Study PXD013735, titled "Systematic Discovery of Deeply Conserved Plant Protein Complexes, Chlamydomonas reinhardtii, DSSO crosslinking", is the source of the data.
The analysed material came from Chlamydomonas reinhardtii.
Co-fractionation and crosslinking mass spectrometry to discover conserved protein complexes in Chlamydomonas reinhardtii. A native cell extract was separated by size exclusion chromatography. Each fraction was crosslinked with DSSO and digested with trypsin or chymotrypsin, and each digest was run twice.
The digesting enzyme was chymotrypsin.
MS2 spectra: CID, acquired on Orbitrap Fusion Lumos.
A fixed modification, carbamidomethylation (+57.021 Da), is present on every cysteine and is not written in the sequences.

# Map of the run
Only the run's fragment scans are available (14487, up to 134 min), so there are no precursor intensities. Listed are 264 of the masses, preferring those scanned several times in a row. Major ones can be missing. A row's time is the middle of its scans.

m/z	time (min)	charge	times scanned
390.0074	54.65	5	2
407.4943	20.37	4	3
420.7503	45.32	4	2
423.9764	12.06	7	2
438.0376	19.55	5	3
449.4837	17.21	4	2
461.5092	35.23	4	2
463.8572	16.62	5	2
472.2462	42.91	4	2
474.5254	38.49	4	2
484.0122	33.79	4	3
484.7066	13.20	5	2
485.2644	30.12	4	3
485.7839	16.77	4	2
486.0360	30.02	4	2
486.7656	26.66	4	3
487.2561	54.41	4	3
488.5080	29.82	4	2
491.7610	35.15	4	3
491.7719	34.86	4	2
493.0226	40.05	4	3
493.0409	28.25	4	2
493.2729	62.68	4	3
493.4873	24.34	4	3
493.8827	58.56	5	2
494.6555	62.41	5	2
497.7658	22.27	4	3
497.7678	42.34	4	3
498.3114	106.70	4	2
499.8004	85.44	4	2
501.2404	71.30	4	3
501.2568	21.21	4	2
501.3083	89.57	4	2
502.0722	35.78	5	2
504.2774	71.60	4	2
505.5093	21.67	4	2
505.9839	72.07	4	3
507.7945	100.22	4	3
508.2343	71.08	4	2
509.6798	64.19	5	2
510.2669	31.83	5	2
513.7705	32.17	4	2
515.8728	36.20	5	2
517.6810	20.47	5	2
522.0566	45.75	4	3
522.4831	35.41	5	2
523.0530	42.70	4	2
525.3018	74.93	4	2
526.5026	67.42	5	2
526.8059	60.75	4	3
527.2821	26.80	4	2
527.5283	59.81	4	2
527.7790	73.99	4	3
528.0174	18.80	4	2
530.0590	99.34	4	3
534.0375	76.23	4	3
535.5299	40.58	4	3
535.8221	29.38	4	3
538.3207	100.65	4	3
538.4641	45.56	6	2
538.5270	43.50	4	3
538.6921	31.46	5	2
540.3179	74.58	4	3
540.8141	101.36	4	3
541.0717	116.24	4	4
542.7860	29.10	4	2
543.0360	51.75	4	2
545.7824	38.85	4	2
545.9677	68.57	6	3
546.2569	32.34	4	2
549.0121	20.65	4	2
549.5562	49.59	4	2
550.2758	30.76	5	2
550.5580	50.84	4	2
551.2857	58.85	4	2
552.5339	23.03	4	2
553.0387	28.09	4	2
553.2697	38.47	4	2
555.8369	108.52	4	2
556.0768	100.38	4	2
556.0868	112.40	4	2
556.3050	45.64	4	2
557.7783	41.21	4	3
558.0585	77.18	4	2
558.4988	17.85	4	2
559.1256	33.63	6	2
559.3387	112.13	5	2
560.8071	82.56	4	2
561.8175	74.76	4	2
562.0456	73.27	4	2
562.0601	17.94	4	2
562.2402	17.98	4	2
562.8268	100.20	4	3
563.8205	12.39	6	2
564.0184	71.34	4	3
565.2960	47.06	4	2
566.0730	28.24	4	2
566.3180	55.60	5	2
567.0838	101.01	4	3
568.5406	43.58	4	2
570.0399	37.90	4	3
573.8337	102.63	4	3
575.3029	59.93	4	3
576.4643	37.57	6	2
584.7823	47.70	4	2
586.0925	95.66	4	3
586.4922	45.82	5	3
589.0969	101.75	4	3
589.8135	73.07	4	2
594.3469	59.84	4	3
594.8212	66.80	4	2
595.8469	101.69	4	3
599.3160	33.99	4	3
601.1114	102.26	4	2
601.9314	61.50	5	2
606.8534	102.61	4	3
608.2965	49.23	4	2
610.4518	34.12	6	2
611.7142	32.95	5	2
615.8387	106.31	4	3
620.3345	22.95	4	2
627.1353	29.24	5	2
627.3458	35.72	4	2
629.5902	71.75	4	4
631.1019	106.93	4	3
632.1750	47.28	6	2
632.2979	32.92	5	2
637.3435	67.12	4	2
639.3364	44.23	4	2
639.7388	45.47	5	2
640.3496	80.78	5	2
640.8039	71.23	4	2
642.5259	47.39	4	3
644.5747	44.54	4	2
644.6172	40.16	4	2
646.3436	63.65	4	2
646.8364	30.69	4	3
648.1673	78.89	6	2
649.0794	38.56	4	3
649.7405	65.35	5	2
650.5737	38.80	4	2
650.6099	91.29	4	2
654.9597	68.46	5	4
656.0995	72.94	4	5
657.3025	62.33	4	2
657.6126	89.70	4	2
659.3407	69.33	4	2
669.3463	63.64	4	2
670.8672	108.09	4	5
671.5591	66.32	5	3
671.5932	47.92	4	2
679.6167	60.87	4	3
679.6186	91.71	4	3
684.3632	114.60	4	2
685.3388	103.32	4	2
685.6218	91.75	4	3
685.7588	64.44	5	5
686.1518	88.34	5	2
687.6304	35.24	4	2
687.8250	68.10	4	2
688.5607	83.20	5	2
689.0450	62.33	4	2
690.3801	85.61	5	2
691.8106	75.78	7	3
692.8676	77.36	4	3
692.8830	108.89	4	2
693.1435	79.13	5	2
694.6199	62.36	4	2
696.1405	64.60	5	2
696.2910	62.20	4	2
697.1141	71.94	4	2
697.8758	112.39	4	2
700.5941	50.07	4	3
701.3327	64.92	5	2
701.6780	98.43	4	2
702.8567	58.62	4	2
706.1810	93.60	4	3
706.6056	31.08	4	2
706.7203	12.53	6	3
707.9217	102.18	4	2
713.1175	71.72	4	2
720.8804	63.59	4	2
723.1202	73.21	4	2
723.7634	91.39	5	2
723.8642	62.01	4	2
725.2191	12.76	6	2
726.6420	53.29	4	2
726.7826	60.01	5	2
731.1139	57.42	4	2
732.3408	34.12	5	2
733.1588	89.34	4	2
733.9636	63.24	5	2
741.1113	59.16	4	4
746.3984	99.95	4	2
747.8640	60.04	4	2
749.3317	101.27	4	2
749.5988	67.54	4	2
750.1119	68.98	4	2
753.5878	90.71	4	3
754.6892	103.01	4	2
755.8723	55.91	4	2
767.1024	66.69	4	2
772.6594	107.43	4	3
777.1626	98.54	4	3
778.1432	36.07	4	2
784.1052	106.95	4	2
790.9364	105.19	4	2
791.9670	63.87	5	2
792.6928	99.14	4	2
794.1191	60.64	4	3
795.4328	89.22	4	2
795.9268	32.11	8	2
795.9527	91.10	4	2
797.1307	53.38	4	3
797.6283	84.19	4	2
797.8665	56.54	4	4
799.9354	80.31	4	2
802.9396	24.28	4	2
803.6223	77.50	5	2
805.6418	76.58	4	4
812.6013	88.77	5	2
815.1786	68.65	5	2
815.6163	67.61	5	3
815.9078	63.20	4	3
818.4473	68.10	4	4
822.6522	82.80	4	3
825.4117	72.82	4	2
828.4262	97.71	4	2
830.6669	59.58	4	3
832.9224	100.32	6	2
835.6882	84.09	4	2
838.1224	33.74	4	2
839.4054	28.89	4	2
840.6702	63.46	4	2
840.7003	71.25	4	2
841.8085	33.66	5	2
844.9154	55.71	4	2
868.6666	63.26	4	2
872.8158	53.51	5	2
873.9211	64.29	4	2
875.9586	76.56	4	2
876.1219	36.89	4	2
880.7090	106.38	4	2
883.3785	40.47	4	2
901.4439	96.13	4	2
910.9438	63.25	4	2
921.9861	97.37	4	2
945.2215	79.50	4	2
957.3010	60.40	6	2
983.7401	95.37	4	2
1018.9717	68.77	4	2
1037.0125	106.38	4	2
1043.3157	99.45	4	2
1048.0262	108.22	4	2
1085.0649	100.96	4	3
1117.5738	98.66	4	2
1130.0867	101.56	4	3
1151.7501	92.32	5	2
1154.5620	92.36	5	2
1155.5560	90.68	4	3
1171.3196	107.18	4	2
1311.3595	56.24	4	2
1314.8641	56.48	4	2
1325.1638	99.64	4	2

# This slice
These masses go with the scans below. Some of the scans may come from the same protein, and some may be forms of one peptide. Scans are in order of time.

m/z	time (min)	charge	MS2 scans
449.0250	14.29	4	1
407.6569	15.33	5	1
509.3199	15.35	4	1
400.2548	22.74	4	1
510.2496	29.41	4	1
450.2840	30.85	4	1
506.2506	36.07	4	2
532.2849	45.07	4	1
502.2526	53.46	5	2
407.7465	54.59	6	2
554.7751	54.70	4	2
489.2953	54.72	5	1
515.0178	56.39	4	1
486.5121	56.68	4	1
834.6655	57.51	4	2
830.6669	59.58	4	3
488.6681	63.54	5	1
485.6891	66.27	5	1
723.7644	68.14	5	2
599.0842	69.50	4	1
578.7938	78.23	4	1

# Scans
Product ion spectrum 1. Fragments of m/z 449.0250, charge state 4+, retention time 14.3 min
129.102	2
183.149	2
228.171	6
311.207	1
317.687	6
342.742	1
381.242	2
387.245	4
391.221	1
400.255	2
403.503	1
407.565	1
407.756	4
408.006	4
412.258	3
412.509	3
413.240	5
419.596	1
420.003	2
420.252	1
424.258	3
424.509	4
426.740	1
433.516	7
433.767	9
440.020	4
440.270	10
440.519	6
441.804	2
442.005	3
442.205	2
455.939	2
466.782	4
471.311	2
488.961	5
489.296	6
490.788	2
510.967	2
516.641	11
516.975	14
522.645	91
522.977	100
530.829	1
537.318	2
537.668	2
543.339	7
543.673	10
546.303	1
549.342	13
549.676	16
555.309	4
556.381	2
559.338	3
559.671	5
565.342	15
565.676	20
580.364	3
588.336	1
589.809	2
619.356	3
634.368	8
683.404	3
Proposed peptide: VKTVKKEKAFPSRKF
Match confidence: secure, 99%
Protein: Uncharacterized protein (CHLRE_14g617900v5, A8HNX3)
Fragment ions:
m/z 537.318: y4
m/z 634.368: y5
m/z 317.687: y5²⁺
m/z 391.221: y6²⁺
m/z 426.740: y7²⁺
m/z 490.788: y8²⁺
m/z 555.309: y9²⁺
m/z 619.356: y10²⁺
m/z 413.240: y10³⁺
m/z 683.404: y11²⁺
m/z 455.939: y11³⁺
m/z 488.961: y12³⁺
m/z 522.645: y13³⁺
m/z 565.342: y14³⁺
m/z 424.258: y14⁴⁺
m/z 228.171: b2
m/z 556.381: b5
m/z 342.742: b6²⁺
m/z 471.311: b8²⁺
m/z 580.364: b10²⁺
m/z 387.245: b10³⁺
m/z 419.596: b11³⁺
m/z 543.339: b14³⁺
m/z 546.303: y9-H2O²⁺
m/z 311.207: b3-H2O
m/z 424.509: y14⁴⁺+i
m/z 489.296: y12³⁺+i
m/z 522.977: y13³⁺+i
m/z 543.673: b14³⁺+i
m/z 565.676: y14³⁺+i

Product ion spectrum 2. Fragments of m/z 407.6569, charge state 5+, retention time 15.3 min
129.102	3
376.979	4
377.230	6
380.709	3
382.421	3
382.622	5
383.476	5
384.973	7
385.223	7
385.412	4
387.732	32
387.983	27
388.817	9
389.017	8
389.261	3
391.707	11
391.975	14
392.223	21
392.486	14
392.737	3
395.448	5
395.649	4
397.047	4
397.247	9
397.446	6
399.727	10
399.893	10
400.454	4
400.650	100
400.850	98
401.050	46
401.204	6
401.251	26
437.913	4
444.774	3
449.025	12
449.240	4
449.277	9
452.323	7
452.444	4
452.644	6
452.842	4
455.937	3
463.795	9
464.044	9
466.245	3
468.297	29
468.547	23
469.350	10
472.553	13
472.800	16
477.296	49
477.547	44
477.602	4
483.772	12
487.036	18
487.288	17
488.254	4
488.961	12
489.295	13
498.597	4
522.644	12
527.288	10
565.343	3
Proposed peptide: not identified

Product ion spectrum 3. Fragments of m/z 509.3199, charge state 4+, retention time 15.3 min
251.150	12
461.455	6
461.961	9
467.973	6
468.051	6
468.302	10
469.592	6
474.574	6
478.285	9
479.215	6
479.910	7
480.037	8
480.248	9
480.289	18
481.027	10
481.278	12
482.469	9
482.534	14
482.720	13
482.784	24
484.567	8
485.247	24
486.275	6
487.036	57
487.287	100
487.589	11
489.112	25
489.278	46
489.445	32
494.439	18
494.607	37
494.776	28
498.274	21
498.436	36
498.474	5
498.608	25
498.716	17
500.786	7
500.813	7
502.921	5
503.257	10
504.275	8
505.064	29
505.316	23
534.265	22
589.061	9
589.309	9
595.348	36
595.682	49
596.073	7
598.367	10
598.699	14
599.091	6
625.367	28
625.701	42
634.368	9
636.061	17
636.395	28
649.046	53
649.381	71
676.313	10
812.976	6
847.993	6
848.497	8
Proposed peptide: unidentified

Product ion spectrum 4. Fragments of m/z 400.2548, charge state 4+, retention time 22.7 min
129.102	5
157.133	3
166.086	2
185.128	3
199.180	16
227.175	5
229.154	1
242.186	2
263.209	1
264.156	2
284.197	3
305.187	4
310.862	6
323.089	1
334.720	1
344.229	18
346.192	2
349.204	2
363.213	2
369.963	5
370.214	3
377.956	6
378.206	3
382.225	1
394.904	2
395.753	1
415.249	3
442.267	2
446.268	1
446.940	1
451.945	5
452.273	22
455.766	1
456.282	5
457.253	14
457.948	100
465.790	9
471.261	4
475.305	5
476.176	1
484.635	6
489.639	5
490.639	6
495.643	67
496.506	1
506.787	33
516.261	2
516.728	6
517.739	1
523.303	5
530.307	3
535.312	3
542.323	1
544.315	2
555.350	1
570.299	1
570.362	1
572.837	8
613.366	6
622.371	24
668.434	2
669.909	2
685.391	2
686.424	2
Proposed peptide: IIKVVDKDGIRTIK
Match confidence: secure, 99%
Protein: Proteasome subunit beta (CHLRE_14g610950v5, A8JAI8)
Fragment ions:
m/z 344.229: y6²⁺
m/z 465.790: y8²⁺
m/z 310.862: y8³⁺
m/z 523.303: y9²⁺
m/z 349.204: y9³⁺
m/z 572.837: y10²⁺
m/z 382.225: y10³⁺
m/z 622.371: y11²⁺
m/z 415.249: y11³⁺
m/z 686.424: y12²⁺
m/z 457.948: y12³⁺
m/z 495.643: y13³⁺
m/z 227.175: b2
m/z 668.434: b6
m/z 334.720: b6²⁺
m/z 456.282: b8²⁺
m/z 669.909: b12²⁺
m/z 446.940: b12³⁺
m/z 484.635: b13³⁺
m/z 129.102: y1-H2O
m/z 242.186: y2-H2O
m/z 613.366: y11-H2O²⁺
m/z 199.180: a2
m/z 395.753: parent-H2O⁴⁺
m/z 442.267: int(KVVD)

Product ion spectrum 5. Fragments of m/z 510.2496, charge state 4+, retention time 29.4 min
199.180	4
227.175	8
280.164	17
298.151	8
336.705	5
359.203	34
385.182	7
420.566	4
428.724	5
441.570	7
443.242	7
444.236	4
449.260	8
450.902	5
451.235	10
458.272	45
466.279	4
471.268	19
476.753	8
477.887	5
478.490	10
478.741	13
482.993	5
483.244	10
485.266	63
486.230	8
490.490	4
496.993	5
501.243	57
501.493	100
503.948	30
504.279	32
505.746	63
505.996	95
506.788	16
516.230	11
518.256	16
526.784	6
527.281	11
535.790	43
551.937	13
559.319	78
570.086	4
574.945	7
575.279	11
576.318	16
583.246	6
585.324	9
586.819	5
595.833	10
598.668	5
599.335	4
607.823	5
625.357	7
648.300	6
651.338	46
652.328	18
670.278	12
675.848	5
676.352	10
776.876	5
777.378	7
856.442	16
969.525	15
Proposed peptide: VGIKGKDFVM(+15.99)VCSDTSAAH
Match confidence: uncertain, 55%
Lower-ranked matches: another sequence or form [uncertain, 45%]
Protein: Proteasome subunit beta (CHLRE_14g610950v5, A8JAI8), if the peptide is right
Fragment ions:
m/z 298.151: y3
m/z 385.182: y4
m/z 486.230: y5
m/z 595.833: b11²⁺
m/z 675.848: b12²⁺
m/z 450.902: b12³⁺
m/z 776.876: b14²⁺
m/z 518.256: b14³⁺
m/z 551.937: b15³⁺
m/z 583.246: y6-H2O
m/z 670.278: y7-H2O
m/z 505.746: parent-H2O⁴⁺
m/z 505.996: parent-NH3⁴⁺
m/z 777.378: b14²⁺+i

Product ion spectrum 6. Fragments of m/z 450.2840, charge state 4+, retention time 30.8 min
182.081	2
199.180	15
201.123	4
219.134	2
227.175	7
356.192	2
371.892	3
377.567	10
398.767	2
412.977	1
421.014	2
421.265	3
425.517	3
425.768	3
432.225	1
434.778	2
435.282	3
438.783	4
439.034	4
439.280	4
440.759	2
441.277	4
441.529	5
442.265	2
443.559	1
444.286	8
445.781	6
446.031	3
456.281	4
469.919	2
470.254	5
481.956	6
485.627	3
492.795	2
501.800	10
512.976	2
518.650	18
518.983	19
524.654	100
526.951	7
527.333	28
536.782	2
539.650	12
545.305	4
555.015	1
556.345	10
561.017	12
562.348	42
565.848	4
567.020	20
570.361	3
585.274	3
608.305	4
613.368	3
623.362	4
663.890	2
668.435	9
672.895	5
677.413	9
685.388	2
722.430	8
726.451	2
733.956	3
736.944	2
Compared with scan 4, the neutral mass is about 200.12 Da heavier. The peaks in common include that scan's b2, b6 and b8²⁺. Moved by the same mass, divided by the ion's charge: that scan's y6²⁺ to 444.286 (y8²⁺ here), y8²⁺ to 565.848 (y10²⁺ here), y8³⁺ to 377.567 (y10³⁺ here), y9²⁺ to 623.362 (y11²⁺ here), y10²⁺ to 672.895 (y12²⁺ here).
Proposed peptide: IIKVVDKDGIRTIKTV
Match confidence: secure, 99%
Protein: Proteasome subunit beta (CHLRE_14g610950v5, A8JAI8)
Fragment ions:
m/z 219.134: y2
m/z 444.286: y8²⁺
m/z 501.800: y9²⁺
m/z 565.848: y10²⁺
m/z 377.567: y10³⁺
m/z 623.362: y11²⁺
m/z 672.895: y12²⁺
m/z 722.430: y13²⁺
m/z 481.956: y13³⁺
m/z 524.654: y14³⁺
m/z 562.348: y15³⁺
m/z 227.175: b2
m/z 668.435: b6
m/z 398.767: b7²⁺
m/z 456.281: b8²⁺
m/z 726.451: b13²⁺
m/z 527.333: b14³⁺
m/z 561.017: b15³⁺
m/z 201.123: y2-H2O
m/z 435.282: y8-H2O²⁺
m/z 492.795: y9-H2O²⁺
m/z 663.890: y12-H2O²⁺
m/z 199.180: a2
m/z 445.781: parent-H2O⁴⁺
m/z 446.031: parent-NH3⁴⁺
m/z 442.265: int(KVVD)

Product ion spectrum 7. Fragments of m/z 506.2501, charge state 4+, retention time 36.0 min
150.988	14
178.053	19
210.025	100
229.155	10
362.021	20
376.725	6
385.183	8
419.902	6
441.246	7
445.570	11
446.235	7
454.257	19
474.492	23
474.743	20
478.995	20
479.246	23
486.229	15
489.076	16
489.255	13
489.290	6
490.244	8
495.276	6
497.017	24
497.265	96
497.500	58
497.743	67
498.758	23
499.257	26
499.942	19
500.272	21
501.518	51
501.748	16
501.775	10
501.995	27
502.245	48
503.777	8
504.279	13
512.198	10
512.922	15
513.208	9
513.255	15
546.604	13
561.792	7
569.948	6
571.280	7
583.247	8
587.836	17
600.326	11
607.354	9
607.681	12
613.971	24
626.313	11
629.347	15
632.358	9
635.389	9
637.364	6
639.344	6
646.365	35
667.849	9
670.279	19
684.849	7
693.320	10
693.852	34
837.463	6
Proposed peptide: VGIKGKDFVMVCSDTSAAH
Match confidence: uncertain, 60%
Lower-ranked matches: another sequence or form [uncertain, 40%]
Protein: Proteasome subunit beta (CHLRE_14g610950v5, A8JAI8), if the peptide is right
Fragment ions:
m/z 385.183: y4
m/z 486.229: y5
m/z 587.836: b11²⁺
m/z 667.849: b12²⁺
m/z 445.570: b12³⁺
m/z 512.922: b14³⁺
m/z 546.604: b15³⁺
m/z 583.247: y6-H2O
m/z 670.279: y7-H2O
m/z 501.748: parent-H2O⁴⁺
m/z 501.995: parent-NH3⁴⁺
m/z 502.245: parent-NH3⁴⁺+i
m/z 513.255: b14³⁺+i

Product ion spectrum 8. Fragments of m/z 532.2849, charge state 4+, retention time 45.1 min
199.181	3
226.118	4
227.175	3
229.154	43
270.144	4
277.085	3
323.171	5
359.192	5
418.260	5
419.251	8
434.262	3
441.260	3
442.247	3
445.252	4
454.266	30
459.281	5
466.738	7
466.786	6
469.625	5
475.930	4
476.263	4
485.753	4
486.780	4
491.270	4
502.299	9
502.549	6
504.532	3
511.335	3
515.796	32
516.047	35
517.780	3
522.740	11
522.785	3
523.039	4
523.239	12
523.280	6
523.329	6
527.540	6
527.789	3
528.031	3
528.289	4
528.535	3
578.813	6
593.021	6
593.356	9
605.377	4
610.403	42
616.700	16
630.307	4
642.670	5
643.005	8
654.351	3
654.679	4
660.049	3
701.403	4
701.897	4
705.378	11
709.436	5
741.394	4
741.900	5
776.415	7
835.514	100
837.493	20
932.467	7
Proposed peptide: unidentified

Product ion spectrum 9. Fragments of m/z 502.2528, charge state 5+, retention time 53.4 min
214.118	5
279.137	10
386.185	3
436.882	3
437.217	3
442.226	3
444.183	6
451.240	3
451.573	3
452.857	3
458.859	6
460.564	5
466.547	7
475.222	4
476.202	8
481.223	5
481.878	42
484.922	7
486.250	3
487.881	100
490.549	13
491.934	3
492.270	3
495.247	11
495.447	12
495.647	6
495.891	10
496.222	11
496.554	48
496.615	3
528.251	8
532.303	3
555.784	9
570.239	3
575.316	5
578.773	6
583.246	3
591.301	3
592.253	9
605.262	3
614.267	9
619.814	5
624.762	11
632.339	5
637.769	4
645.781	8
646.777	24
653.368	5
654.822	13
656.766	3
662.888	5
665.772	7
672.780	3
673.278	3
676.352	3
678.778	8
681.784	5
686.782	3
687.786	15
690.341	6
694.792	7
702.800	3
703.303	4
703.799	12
Proposed peptide: KIDDHM(+15.99)GIAIAGLTGDGRSLCKY
Match confidence: probable, 90%
Protein: Proteasome endopeptidase complex (CHLRE_06g304300v5, A0A2K3DR83)
Fragment ions:
m/z 442.226: y7²⁺
m/z 528.251: y9²⁺
m/z 578.773: y10²⁺
m/z 386.185: y10³⁺
m/z 555.784: b10²⁺
m/z 591.301: b11²⁺
m/z 619.814: b12²⁺
m/z 676.352: b13²⁺
m/z 451.240: b13³⁺
m/z 484.922: b14³⁺
m/z 654.822: y12-H2O²⁺
m/z 690.341: y13-H2O²⁺
m/z 451.573: b13³⁺+i

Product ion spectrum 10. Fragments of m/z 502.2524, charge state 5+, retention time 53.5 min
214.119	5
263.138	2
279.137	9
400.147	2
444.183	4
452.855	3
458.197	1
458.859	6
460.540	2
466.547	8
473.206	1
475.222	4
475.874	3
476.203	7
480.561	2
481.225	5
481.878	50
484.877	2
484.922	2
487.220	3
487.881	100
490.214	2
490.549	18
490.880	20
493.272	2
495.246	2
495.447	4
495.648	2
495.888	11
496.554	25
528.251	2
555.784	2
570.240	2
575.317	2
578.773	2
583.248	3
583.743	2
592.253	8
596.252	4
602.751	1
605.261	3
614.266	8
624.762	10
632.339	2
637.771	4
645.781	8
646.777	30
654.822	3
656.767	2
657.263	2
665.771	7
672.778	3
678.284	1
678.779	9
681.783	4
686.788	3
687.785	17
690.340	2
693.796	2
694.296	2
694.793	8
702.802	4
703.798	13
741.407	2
Same precursor as scan 9 and at about the same time. Shared peaks include that scan's b10²⁺, b14³⁺, y9²⁺ and y10²⁺.
Proposed peptide: KIDDHM(+15.99)GIAIAGLTGDGRSLCKY
Match confidence: uncertain, 60%
Lower-ranked matches: another sequence or form [uncertain, 40%]
Protein: Proteasome endopeptidase complex (CHLRE_06g304300v5, A0A2K3DR83), if the peptide is right
Fragment ions:
m/z 528.251: y9²⁺
m/z 578.773: y10²⁺
m/z 555.784: b10²⁺
m/z 484.922: b14³⁺
m/z 654.822: y12-H2O²⁺
m/z 690.340: y13-H2O²⁺

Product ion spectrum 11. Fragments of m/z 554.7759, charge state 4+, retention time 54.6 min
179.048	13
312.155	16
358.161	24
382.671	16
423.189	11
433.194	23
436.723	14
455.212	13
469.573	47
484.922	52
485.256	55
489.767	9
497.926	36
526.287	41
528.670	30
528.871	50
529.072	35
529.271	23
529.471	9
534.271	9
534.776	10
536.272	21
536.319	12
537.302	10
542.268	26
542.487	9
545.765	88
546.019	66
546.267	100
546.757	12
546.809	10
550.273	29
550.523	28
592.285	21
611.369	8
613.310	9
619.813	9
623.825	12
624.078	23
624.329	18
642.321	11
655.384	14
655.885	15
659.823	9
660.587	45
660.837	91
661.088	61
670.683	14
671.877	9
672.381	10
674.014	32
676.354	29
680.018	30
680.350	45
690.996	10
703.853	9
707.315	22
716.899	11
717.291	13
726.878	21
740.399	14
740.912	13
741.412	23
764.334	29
Compared with scan 9, the neutral mass is about 291.15 Da lighter. The peaks in common include that scan's b12²⁺, b13²⁺ and b14³⁺. Moved by the same mass, divided by the ion's charge: that scan's y9²⁺ to 382.671 (y7²⁺ here), y10²⁺ to 433.194 (y8²⁺ here).
Proposed peptide: KIDDHM(+15.99)GIAIAGLTGDGRSLC
Match confidence: probable, 90%
Protein: Proteasome endopeptidase complex (CHLRE_06g304300v5, A0A2K3DR83)
Fragment ions:
m/z 179.048: y1
m/z 592.285: y5
m/z 707.315: y6
m/z 764.334: y7
m/z 382.671: y7²⁺
m/z 433.194: y8²⁺
m/z 619.813: b12²⁺
m/z 676.354: b13²⁺
m/z 726.878: b14²⁺
m/z 484.922: b14³⁺
m/z 542.268: b16³⁺
m/z 613.310: b18³⁺
m/z 642.321: b19³⁺
m/z 680.018: b20³⁺
m/z 455.212: b4-NH3
m/z 550.273: parent-H2O⁴⁺
m/z 550.523: parent-NH3⁴⁺
m/z 485.256: b14³⁺+i
m/z 680.350: b20³⁺+i

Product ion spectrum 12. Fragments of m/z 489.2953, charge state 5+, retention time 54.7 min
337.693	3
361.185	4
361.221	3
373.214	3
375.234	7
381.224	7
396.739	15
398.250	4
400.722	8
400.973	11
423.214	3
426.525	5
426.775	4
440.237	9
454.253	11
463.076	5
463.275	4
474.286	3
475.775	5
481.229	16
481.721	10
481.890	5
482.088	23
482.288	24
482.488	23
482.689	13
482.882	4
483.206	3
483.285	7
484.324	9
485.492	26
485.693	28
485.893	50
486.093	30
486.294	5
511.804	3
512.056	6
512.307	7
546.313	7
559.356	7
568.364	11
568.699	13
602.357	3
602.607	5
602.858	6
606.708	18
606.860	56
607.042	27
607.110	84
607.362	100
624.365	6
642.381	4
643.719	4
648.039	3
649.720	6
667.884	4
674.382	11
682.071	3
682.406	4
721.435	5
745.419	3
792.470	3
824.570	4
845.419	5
Proposed peptide: QRLPEDLQPRLRDKLVPRVL as its M+1 isotope
Match confidence: uncertain, 60%
Lower-ranked matches: another sequence or form [uncertain, 40%]
Protein: Guanine nucleotide-binding protein subunit beta-like protein (CHLRE_12g495650v5, A0A2K3D224), if the peptide is right
Fragment ions:
m/z 484.324: y4
m/z 824.570: y7
m/z 568.364: y14³⁺
m/z 606.708: y15³⁺
m/z 649.720: y16³⁺
m/z 682.071: y17³⁺
m/z 398.250: b3
m/z 381.224: b3-NH3
m/z 361.185: b6-H2O²⁺
m/z 485.492: parent-H2O⁵⁺
m/z 485.693: parent-NH3⁵⁺
m/z 485.893: parent-NH3⁵⁺+i
m/z 486.093: parent-NH3⁵⁺+2i
m/z 486.294: parent-NH3⁵⁺+3i
m/z 568.699: y14³⁺+i
m/z 607.042: y15³⁺+i
m/z 682.406: y17³⁺+i

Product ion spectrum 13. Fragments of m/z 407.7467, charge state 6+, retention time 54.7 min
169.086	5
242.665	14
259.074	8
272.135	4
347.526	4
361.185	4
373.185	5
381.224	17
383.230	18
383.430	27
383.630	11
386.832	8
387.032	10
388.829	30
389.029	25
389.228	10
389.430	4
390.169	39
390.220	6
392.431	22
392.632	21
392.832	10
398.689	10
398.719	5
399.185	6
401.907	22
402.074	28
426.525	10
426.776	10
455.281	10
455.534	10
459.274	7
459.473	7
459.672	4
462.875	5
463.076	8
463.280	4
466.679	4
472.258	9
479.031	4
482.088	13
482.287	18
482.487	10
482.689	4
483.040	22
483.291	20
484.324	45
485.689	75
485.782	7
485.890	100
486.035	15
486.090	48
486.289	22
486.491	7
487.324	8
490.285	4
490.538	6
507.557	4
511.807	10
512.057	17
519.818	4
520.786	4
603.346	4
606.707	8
Proposed peptide: QRLPEDLQPRLRDKLVPRVL
Match confidence: uncertain, 60%
Lower-ranked matches: another sequence or form [uncertain, 40%]
Protein: Guanine nucleotide-binding protein subunit beta-like protein (CHLRE_12g495650v5, A0A2K3D224), if the peptide is right
Fragment ions:
m/z 484.324: y4
m/z 242.665: y4²⁺
m/z 606.707: y15³⁺
m/z 381.224: b3-NH3
m/z 361.185: b6-H2O²⁺

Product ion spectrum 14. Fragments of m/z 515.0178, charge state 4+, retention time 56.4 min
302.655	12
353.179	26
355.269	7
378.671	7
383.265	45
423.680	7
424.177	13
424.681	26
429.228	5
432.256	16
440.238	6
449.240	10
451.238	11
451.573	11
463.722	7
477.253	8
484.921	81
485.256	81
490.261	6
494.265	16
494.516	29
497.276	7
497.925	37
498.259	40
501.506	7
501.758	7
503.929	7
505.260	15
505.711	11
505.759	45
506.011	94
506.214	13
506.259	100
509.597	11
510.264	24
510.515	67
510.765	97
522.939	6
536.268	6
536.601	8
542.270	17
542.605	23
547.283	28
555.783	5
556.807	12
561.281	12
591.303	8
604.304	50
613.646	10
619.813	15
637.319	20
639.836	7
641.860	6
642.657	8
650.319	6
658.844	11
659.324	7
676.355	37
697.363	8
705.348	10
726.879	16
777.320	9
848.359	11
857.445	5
Proposed peptide: KIDDHM(+15.99)GIAIAGLTGDGRSL as its M+1 isotope
Match confidence: secure, 98%
Protein: Proteasome endopeptidase complex (CHLRE_06g304300v5, A0A2K3DR83)
Fragment ions:
m/z 432.256: y4
m/z 547.283: y5
m/z 604.304: y6
m/z 302.655: y6²⁺
m/z 705.348: y7
m/z 353.179: y7²⁺
m/z 378.671: b6²⁺
m/z 463.722: b8²⁺
m/z 555.783: b10²⁺
m/z 591.303: b11²⁺
m/z 619.813: b12²⁺
m/z 676.355: b13²⁺
m/z 451.238: b13³⁺
m/z 726.879: b14²⁺
m/z 484.921: b14³⁺
m/z 503.929: b15³⁺
m/z 542.270: b16³⁺
m/z 561.281: b17³⁺
m/z 857.445: y9-H2O
m/z 429.228: y9-H2O²⁺
m/z 556.807: y12-H2O²⁺
m/z 641.860: y14-H2O²⁺
m/z 510.264: parent-H2O⁴⁺
m/z 510.515: parent-NH3⁴⁺
m/z 451.573: b13³⁺+i
m/z 485.256: b14³⁺+i
m/z 510.765: parent-NH3⁴⁺+i
m/z 542.605: b16³⁺+i

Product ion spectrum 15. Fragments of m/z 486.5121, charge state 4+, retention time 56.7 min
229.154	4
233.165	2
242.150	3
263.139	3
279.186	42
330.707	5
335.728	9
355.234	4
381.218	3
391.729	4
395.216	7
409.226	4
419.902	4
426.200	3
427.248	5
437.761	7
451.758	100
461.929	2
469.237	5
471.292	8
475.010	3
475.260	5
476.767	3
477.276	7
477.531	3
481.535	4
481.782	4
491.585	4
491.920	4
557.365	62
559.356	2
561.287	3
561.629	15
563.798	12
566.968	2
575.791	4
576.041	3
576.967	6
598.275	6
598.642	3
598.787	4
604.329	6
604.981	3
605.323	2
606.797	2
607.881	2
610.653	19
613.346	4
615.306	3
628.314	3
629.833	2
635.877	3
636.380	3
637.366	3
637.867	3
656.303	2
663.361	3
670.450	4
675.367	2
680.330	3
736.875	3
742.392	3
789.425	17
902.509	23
Proposed peptide: LFKEGIEPKWEDPKNL
Match confidence: probable, 90%
Protein: eIF-4F 25 kDa subunit (CHLRE_03g199900v5, A8IXR5)
Fragment ions:
m/z 471.292: y4
m/z 563.798: y9²⁺
m/z 628.314: y10²⁺
m/z 561.629: y14³⁺
m/z 610.653: y15³⁺
m/z 409.226: b7²⁺
m/z 736.875: b12²⁺
m/z 491.585: b12³⁺
m/z 233.165: a2
m/z 491.920: b12³⁺+i

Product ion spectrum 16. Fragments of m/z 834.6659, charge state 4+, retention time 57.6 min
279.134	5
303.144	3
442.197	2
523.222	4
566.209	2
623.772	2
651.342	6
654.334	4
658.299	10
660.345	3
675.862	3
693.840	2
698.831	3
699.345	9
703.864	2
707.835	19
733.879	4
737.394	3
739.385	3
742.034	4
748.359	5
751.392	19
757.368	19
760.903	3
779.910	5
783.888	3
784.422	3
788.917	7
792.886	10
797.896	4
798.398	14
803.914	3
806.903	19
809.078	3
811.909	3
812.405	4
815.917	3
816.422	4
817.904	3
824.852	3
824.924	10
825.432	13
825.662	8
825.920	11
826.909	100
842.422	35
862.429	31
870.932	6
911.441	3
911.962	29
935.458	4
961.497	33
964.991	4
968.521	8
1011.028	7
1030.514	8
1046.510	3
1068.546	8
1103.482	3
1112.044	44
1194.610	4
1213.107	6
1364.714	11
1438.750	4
Proposed peptide: VVTAAH(+15.99)CGVTTSDVVVAGEFDQGSSSEKIQKL
Match confidence: outside chance, 35%
Lower-ranked matches: another sequence or form [favoured, 65%]
Protein: Chymotrypsinogen A (P00766, Bos taurus), a common contaminant, if the peptide is right
Fragment ions:
m/z 660.345: y12²⁺
m/z 733.879: y13²⁺
m/z 798.398: y14²⁺
m/z 826.909: y15²⁺
m/z 862.429: y16²⁺
m/z 911.962: y17²⁺
m/z 961.497: y18²⁺
m/z 1011.028: y19²⁺
m/z 1068.546: y20²⁺
m/z 1213.107: y23²⁺
m/z 809.078: y23³⁺
m/z 1046.510: y30³⁺
m/z 911.441: b9
m/z 658.299: b13²⁺
m/z 707.835: b14²⁺
m/z 757.368: b15²⁺
m/z 806.903: b16²⁺
m/z 842.422: b17²⁺
m/z 870.932: b18²⁺
m/z 935.458: b19²⁺
m/z 651.342: y12-H2O²⁺
m/z 817.904: y15-H2O²⁺
m/z 698.831: b14-H2O²⁺
m/z 748.359: b15-H2O²⁺
m/z 797.896: b16-H2O²⁺

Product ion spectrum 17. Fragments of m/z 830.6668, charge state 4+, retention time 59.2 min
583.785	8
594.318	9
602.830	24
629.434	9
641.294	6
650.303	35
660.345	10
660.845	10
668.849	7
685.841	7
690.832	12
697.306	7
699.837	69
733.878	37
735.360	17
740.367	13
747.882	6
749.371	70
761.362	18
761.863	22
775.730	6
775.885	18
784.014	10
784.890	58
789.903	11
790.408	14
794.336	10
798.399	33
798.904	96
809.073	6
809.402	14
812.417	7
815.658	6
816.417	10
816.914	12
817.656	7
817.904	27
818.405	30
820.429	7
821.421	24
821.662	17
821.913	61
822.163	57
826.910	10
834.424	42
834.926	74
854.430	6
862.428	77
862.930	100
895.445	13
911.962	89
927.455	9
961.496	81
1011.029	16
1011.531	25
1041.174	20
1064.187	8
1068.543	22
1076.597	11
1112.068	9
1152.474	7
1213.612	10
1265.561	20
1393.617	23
Proposed peptide: VVTAAHCGVTTSDVVVAGEFDQGSSSEKIQKL
Match confidence: probable, 90%
Protein: Chymotrypsinogen A (P00766, Bos taurus), a common contaminant
Fragment ions:
m/z 629.434: y5
m/z 1076.597: y10
m/z 602.830: y11²⁺
m/z 660.345: y12²⁺
m/z 733.878: y13²⁺
m/z 798.399: y14²⁺
m/z 826.910: y15²⁺
m/z 862.428: y16²⁺
m/z 911.962: y17²⁺
m/z 961.496: y18²⁺
m/z 1011.029: y19²⁺
m/z 1068.543: y20²⁺
m/z 1112.068: y21²⁺
m/z 809.073: y23³⁺
m/z 1041.174: y30³⁺
m/z 895.445: b9
m/z 650.303: b13²⁺
m/z 699.837: b14²⁺
m/z 749.371: b15²⁺
m/z 798.904: b16²⁺
m/z 834.424: b17²⁺
m/z 862.930: b18²⁺
m/z 927.455: b19²⁺
m/z 594.318: y11-NH3²⁺
m/z 817.904: y15-H2O²⁺
m/z 583.785: b12-H2O²⁺
m/z 641.294: b13-H2O²⁺
m/z 690.832: b14-H2O²⁺
m/z 740.367: b15-H2O²⁺
m/z 789.903: b16-H2O²⁺
m/z 660.845: y12²⁺+i
m/z 790.408: b16-H2O²⁺+i
m/z 809.402: y23³⁺+i
m/z 818.405: y15-H2O²⁺+i
m/z 834.926: b17²⁺+i
m/z 1011.531: y19²⁺+i

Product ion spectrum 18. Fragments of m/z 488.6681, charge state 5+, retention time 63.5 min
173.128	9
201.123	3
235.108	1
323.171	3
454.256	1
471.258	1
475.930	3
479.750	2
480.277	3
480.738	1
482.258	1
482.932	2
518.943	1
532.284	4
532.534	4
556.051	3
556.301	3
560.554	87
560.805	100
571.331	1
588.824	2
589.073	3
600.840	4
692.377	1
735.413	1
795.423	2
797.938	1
Proposed peptide: SIISIKQDEDKIVPIDDHKVF
Match confidence: favoured, 70%
Lower-ranked matches: another sequence or form [outside chance, 30%]
Protein: Proteasome subunit beta (CHLRE_14g610950v5, A8JAI8), if the peptide is right
Fragment ions:
m/z 323.171: y5²⁺
m/z 475.930: y12³⁺
m/z 518.943: y13³⁺
m/z 471.258: y20⁵⁺
m/z 201.123: b2
m/z 735.413: b13²⁺
m/z 173.128: a2

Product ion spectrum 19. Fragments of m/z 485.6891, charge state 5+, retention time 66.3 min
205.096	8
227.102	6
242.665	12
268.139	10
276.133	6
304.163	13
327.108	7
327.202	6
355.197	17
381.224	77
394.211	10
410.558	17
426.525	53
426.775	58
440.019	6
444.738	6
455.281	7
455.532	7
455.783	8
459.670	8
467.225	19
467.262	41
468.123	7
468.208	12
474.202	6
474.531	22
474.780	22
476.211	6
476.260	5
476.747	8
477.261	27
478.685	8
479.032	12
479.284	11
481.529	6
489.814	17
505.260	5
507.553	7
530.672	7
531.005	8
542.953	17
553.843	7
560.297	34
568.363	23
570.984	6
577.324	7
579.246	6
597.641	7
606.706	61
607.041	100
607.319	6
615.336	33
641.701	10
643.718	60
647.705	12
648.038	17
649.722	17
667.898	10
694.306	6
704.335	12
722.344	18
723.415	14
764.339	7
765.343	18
Proposed peptide: (-17.03)-QRLPEDLQPRLRDKLVPRVL
Match confidence: probable, 90%
Protein: Guanine nucleotide-binding protein subunit beta-like protein (CHLRE_12g495650v5, A0A2K3D224)
Fragment ions:
m/z 242.665: y4²⁺
m/z 530.672: y13³⁺
m/z 568.363: y14³⁺
m/z 606.706: y15³⁺
m/z 649.722: y16³⁺
m/z 268.139: b2
m/z 381.224: b3
m/z 607.319: b5
m/z 304.163: b5²⁺
m/z 722.344: b6
m/z 647.705: b16³⁺
m/z 704.335: b6-H2O
m/z 531.005: y13³⁺+i
m/z 607.041: y15³⁺+i
m/z 648.038: b16³⁺+i

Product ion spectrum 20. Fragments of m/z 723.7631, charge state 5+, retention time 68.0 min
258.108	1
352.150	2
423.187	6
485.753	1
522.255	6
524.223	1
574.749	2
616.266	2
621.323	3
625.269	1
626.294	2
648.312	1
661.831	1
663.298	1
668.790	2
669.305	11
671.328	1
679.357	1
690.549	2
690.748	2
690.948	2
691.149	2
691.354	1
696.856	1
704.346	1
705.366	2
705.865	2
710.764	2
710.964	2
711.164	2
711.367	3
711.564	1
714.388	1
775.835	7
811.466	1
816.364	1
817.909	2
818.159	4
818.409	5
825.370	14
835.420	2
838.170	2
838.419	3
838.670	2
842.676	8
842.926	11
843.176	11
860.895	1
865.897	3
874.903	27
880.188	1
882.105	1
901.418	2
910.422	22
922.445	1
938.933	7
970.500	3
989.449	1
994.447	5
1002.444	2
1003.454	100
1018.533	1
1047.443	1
Proposed peptide: VM(+15.99)VCSDTSAAHSIISIKQDEDKIVPIDDHKVF as its M+1 isotope
Match confidence: uncertain, 60%
Lower-ranked matches: another sequence or form [uncertain, 40%]
Protein: Proteasome subunit beta (CHLRE_14g610950v5, A8JAI8), if the peptide is right
Fragment ions:
m/z 970.500: y8
m/z 485.753: y8²⁺
m/z 835.420: y14²⁺
m/z 882.105: b24³⁺
m/z 710.764: parent-CH4SO⁵⁺
m/z 710.964: parent-CH4SO⁵⁺+i
m/z 711.164: parent-CH4SO⁵⁺+2i
m/z 711.367: parent-CH4SO⁵⁺+3i

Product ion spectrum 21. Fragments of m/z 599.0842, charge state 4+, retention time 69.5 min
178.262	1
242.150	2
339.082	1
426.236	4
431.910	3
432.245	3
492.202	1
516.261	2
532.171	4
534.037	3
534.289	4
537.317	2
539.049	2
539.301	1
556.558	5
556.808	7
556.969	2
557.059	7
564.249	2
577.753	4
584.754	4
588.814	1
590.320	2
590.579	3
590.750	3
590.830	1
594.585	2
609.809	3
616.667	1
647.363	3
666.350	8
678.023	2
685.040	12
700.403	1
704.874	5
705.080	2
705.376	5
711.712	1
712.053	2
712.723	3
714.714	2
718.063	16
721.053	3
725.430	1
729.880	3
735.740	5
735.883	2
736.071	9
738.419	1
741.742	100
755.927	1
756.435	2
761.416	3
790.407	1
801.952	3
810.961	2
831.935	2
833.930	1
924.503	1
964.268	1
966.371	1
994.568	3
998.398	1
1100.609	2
Proposed peptide: GIAVVREFIDQKVLGTKKDNY
Match confidence: probable, 90%
Protein: FAD-binding domain-containing protein (CHLRE_16g690431v5, A8JAG1)
Fragment ions:
m/z 647.363: y11²⁺
m/z 431.910: y11³⁺
m/z 704.874: y12²⁺
m/z 761.416: y13²⁺
m/z 556.969: y14³⁺
m/z 685.040: y17³⁺
m/z 718.063: y18³⁺
m/z 741.742: y19³⁺
m/z 556.558: y19⁴⁺
m/z 242.150: b3
m/z 725.430: b7
m/z 1100.609: b10
m/z 594.585: parent-H2O⁴⁺
m/z 432.245: y11³⁺+i
m/z 556.808: y19⁴⁺+i
m/z 557.059: y19⁴⁺+2i
m/z 705.376: y12²⁺+i

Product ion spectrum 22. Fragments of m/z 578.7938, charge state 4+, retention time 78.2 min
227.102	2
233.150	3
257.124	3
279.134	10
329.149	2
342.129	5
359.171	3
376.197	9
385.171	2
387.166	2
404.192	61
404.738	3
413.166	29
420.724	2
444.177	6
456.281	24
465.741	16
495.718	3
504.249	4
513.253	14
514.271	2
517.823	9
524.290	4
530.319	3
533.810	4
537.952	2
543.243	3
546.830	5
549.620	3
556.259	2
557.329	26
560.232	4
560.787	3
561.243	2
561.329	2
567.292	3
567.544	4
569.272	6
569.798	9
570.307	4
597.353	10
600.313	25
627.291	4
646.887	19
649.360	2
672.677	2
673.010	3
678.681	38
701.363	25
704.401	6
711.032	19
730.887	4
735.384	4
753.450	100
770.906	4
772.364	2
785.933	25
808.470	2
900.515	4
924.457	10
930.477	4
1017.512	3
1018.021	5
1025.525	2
Proposed peptide: KTTFDDHLLIIGDAAGHIDPY
Match confidence: probable, 85%
Lower-ranked matches: another sequence or form [outside chance, 15%]
Protein: FAD-binding domain-containing protein (CHLRE_16g690431v5, A8JAG1)
Fragment ions:
m/z 279.134: y2
m/z 772.364: y7
m/z 649.360: b11²⁺
m/z 735.384: b13²⁺
m/z 770.906: b14²⁺
m/z 514.271: b14³⁺
m/z 537.952: b15³⁺
m/z 1017.512: b19²⁺
m/z 678.681: b19³⁺
m/z 711.032: b20³⁺
m/z 1018.021: b19²⁺+i

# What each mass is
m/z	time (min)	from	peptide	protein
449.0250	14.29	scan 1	VKTVKKEKAFPSRKF	Uncharacterized protein (A8HNX3)
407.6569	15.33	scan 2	unknown	-
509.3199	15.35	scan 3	unknown	-
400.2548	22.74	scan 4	IIKVVDKDGIRTIK	Proteasome subunit beta (A8JAI8)
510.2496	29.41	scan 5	VGIKGKDFVM(+15.99)VCSDTSAAH (uncertain)	Proteasome subunit beta (A8JAI8), if the peptide is right
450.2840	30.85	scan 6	IIKVVDKDGIRTIKTV	Proteasome subunit beta (A8JAI8)
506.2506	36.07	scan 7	VGIKGKDFVMVCSDTSAAH (uncertain)	Proteasome subunit beta (A8JAI8), if the peptide is right
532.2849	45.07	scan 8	unknown	-
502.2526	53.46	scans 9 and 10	KIDDHM(+15.99)GIAIAGLTGDGRSLCKY	Proteasome endopeptidase complex (A0A2K3DR83)
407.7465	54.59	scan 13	QRLPEDLQPRLRDKLVPRVL (uncertain)	Guanine nucleotide-binding protein subunit beta-like protein (A0A2K3D224), if the peptide is right
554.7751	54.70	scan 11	KIDDHM(+15.99)GIAIAGLTGDGRSLC	Proteasome endopeptidase complex (A0A2K3DR83)
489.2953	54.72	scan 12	QRLPEDLQPRLRDKLVPRVL as its M+1 isotope (uncertain)	Guanine nucleotide-binding protein subunit beta-like protein (A0A2K3D224), if the peptide is right
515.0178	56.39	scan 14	KIDDHM(+15.99)GIAIAGLTGDGRSL as its M+1 isotope	Proteasome endopeptidase complex (A0A2K3DR83)
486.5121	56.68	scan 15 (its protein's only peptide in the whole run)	LFKEGIEPKWEDPKNL	eIF-4F 25 kDa subunit (A8IXR5) (rests on one peptide)
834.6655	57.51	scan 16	VVTAAH(+15.99)CGVTTSDVVVAGEFDQGSSSEKIQKL (only a guess)	Chymotrypsinogen A (P00766) of Bos taurus, a contaminant, if the peptide is right
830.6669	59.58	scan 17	VVTAAHCGVTTSDVVVAGEFDQGSSSEKIQKL	Chymotrypsinogen A (P00766) of Bos taurus, a contaminant
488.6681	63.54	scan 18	SIISIKQDEDKIVPIDDHKVF (uncertain)	Proteasome subunit beta (A8JAI8), if the peptide is right
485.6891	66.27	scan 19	(-17.03)-QRLPEDLQPRLRDKLVPRVL	Guanine nucleotide-binding protein subunit beta-like protein (A0A2K3D224)
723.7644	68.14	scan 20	VM(+15.99)VCSDTSAAHSIISIKQDEDKIVPIDDHKVF as its M+1 isotope (uncertain)	Proteasome subunit beta (A8JAI8), if the peptide is right
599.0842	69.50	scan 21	GIAVVREFIDQKVLGTKKDNY	FAD-binding domain-containing protein (A8JAG1)
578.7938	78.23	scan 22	KTTFDDHLLIIGDAAGHIDPY	FAD-binding domain-containing protein (A8JAG1)

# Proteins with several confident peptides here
- Scans 4 and 6: 2 peptides of Proteasome subunit beta (CHLRE_14g610950v5, A8JAI8). These scans cover residues 178-193 of its 193 residues. Scans 5, 7, 18 and 20 may belong here too.
- Scans 9, 11 and 14: 3 peptides of Proteasome endopeptidase complex (CHLRE_06g304300v5, A0A2K3DR83). These scans cover residues 40-62 of its 255 residues. Scan 10 may belong here too.
- Scans 21 and 22: 2 peptides of FAD-binding domain-containing protein (CHLRE_16g690431v5, A8JAG1). These scans cover residues 341-361 and 467-487 of its 494 residues.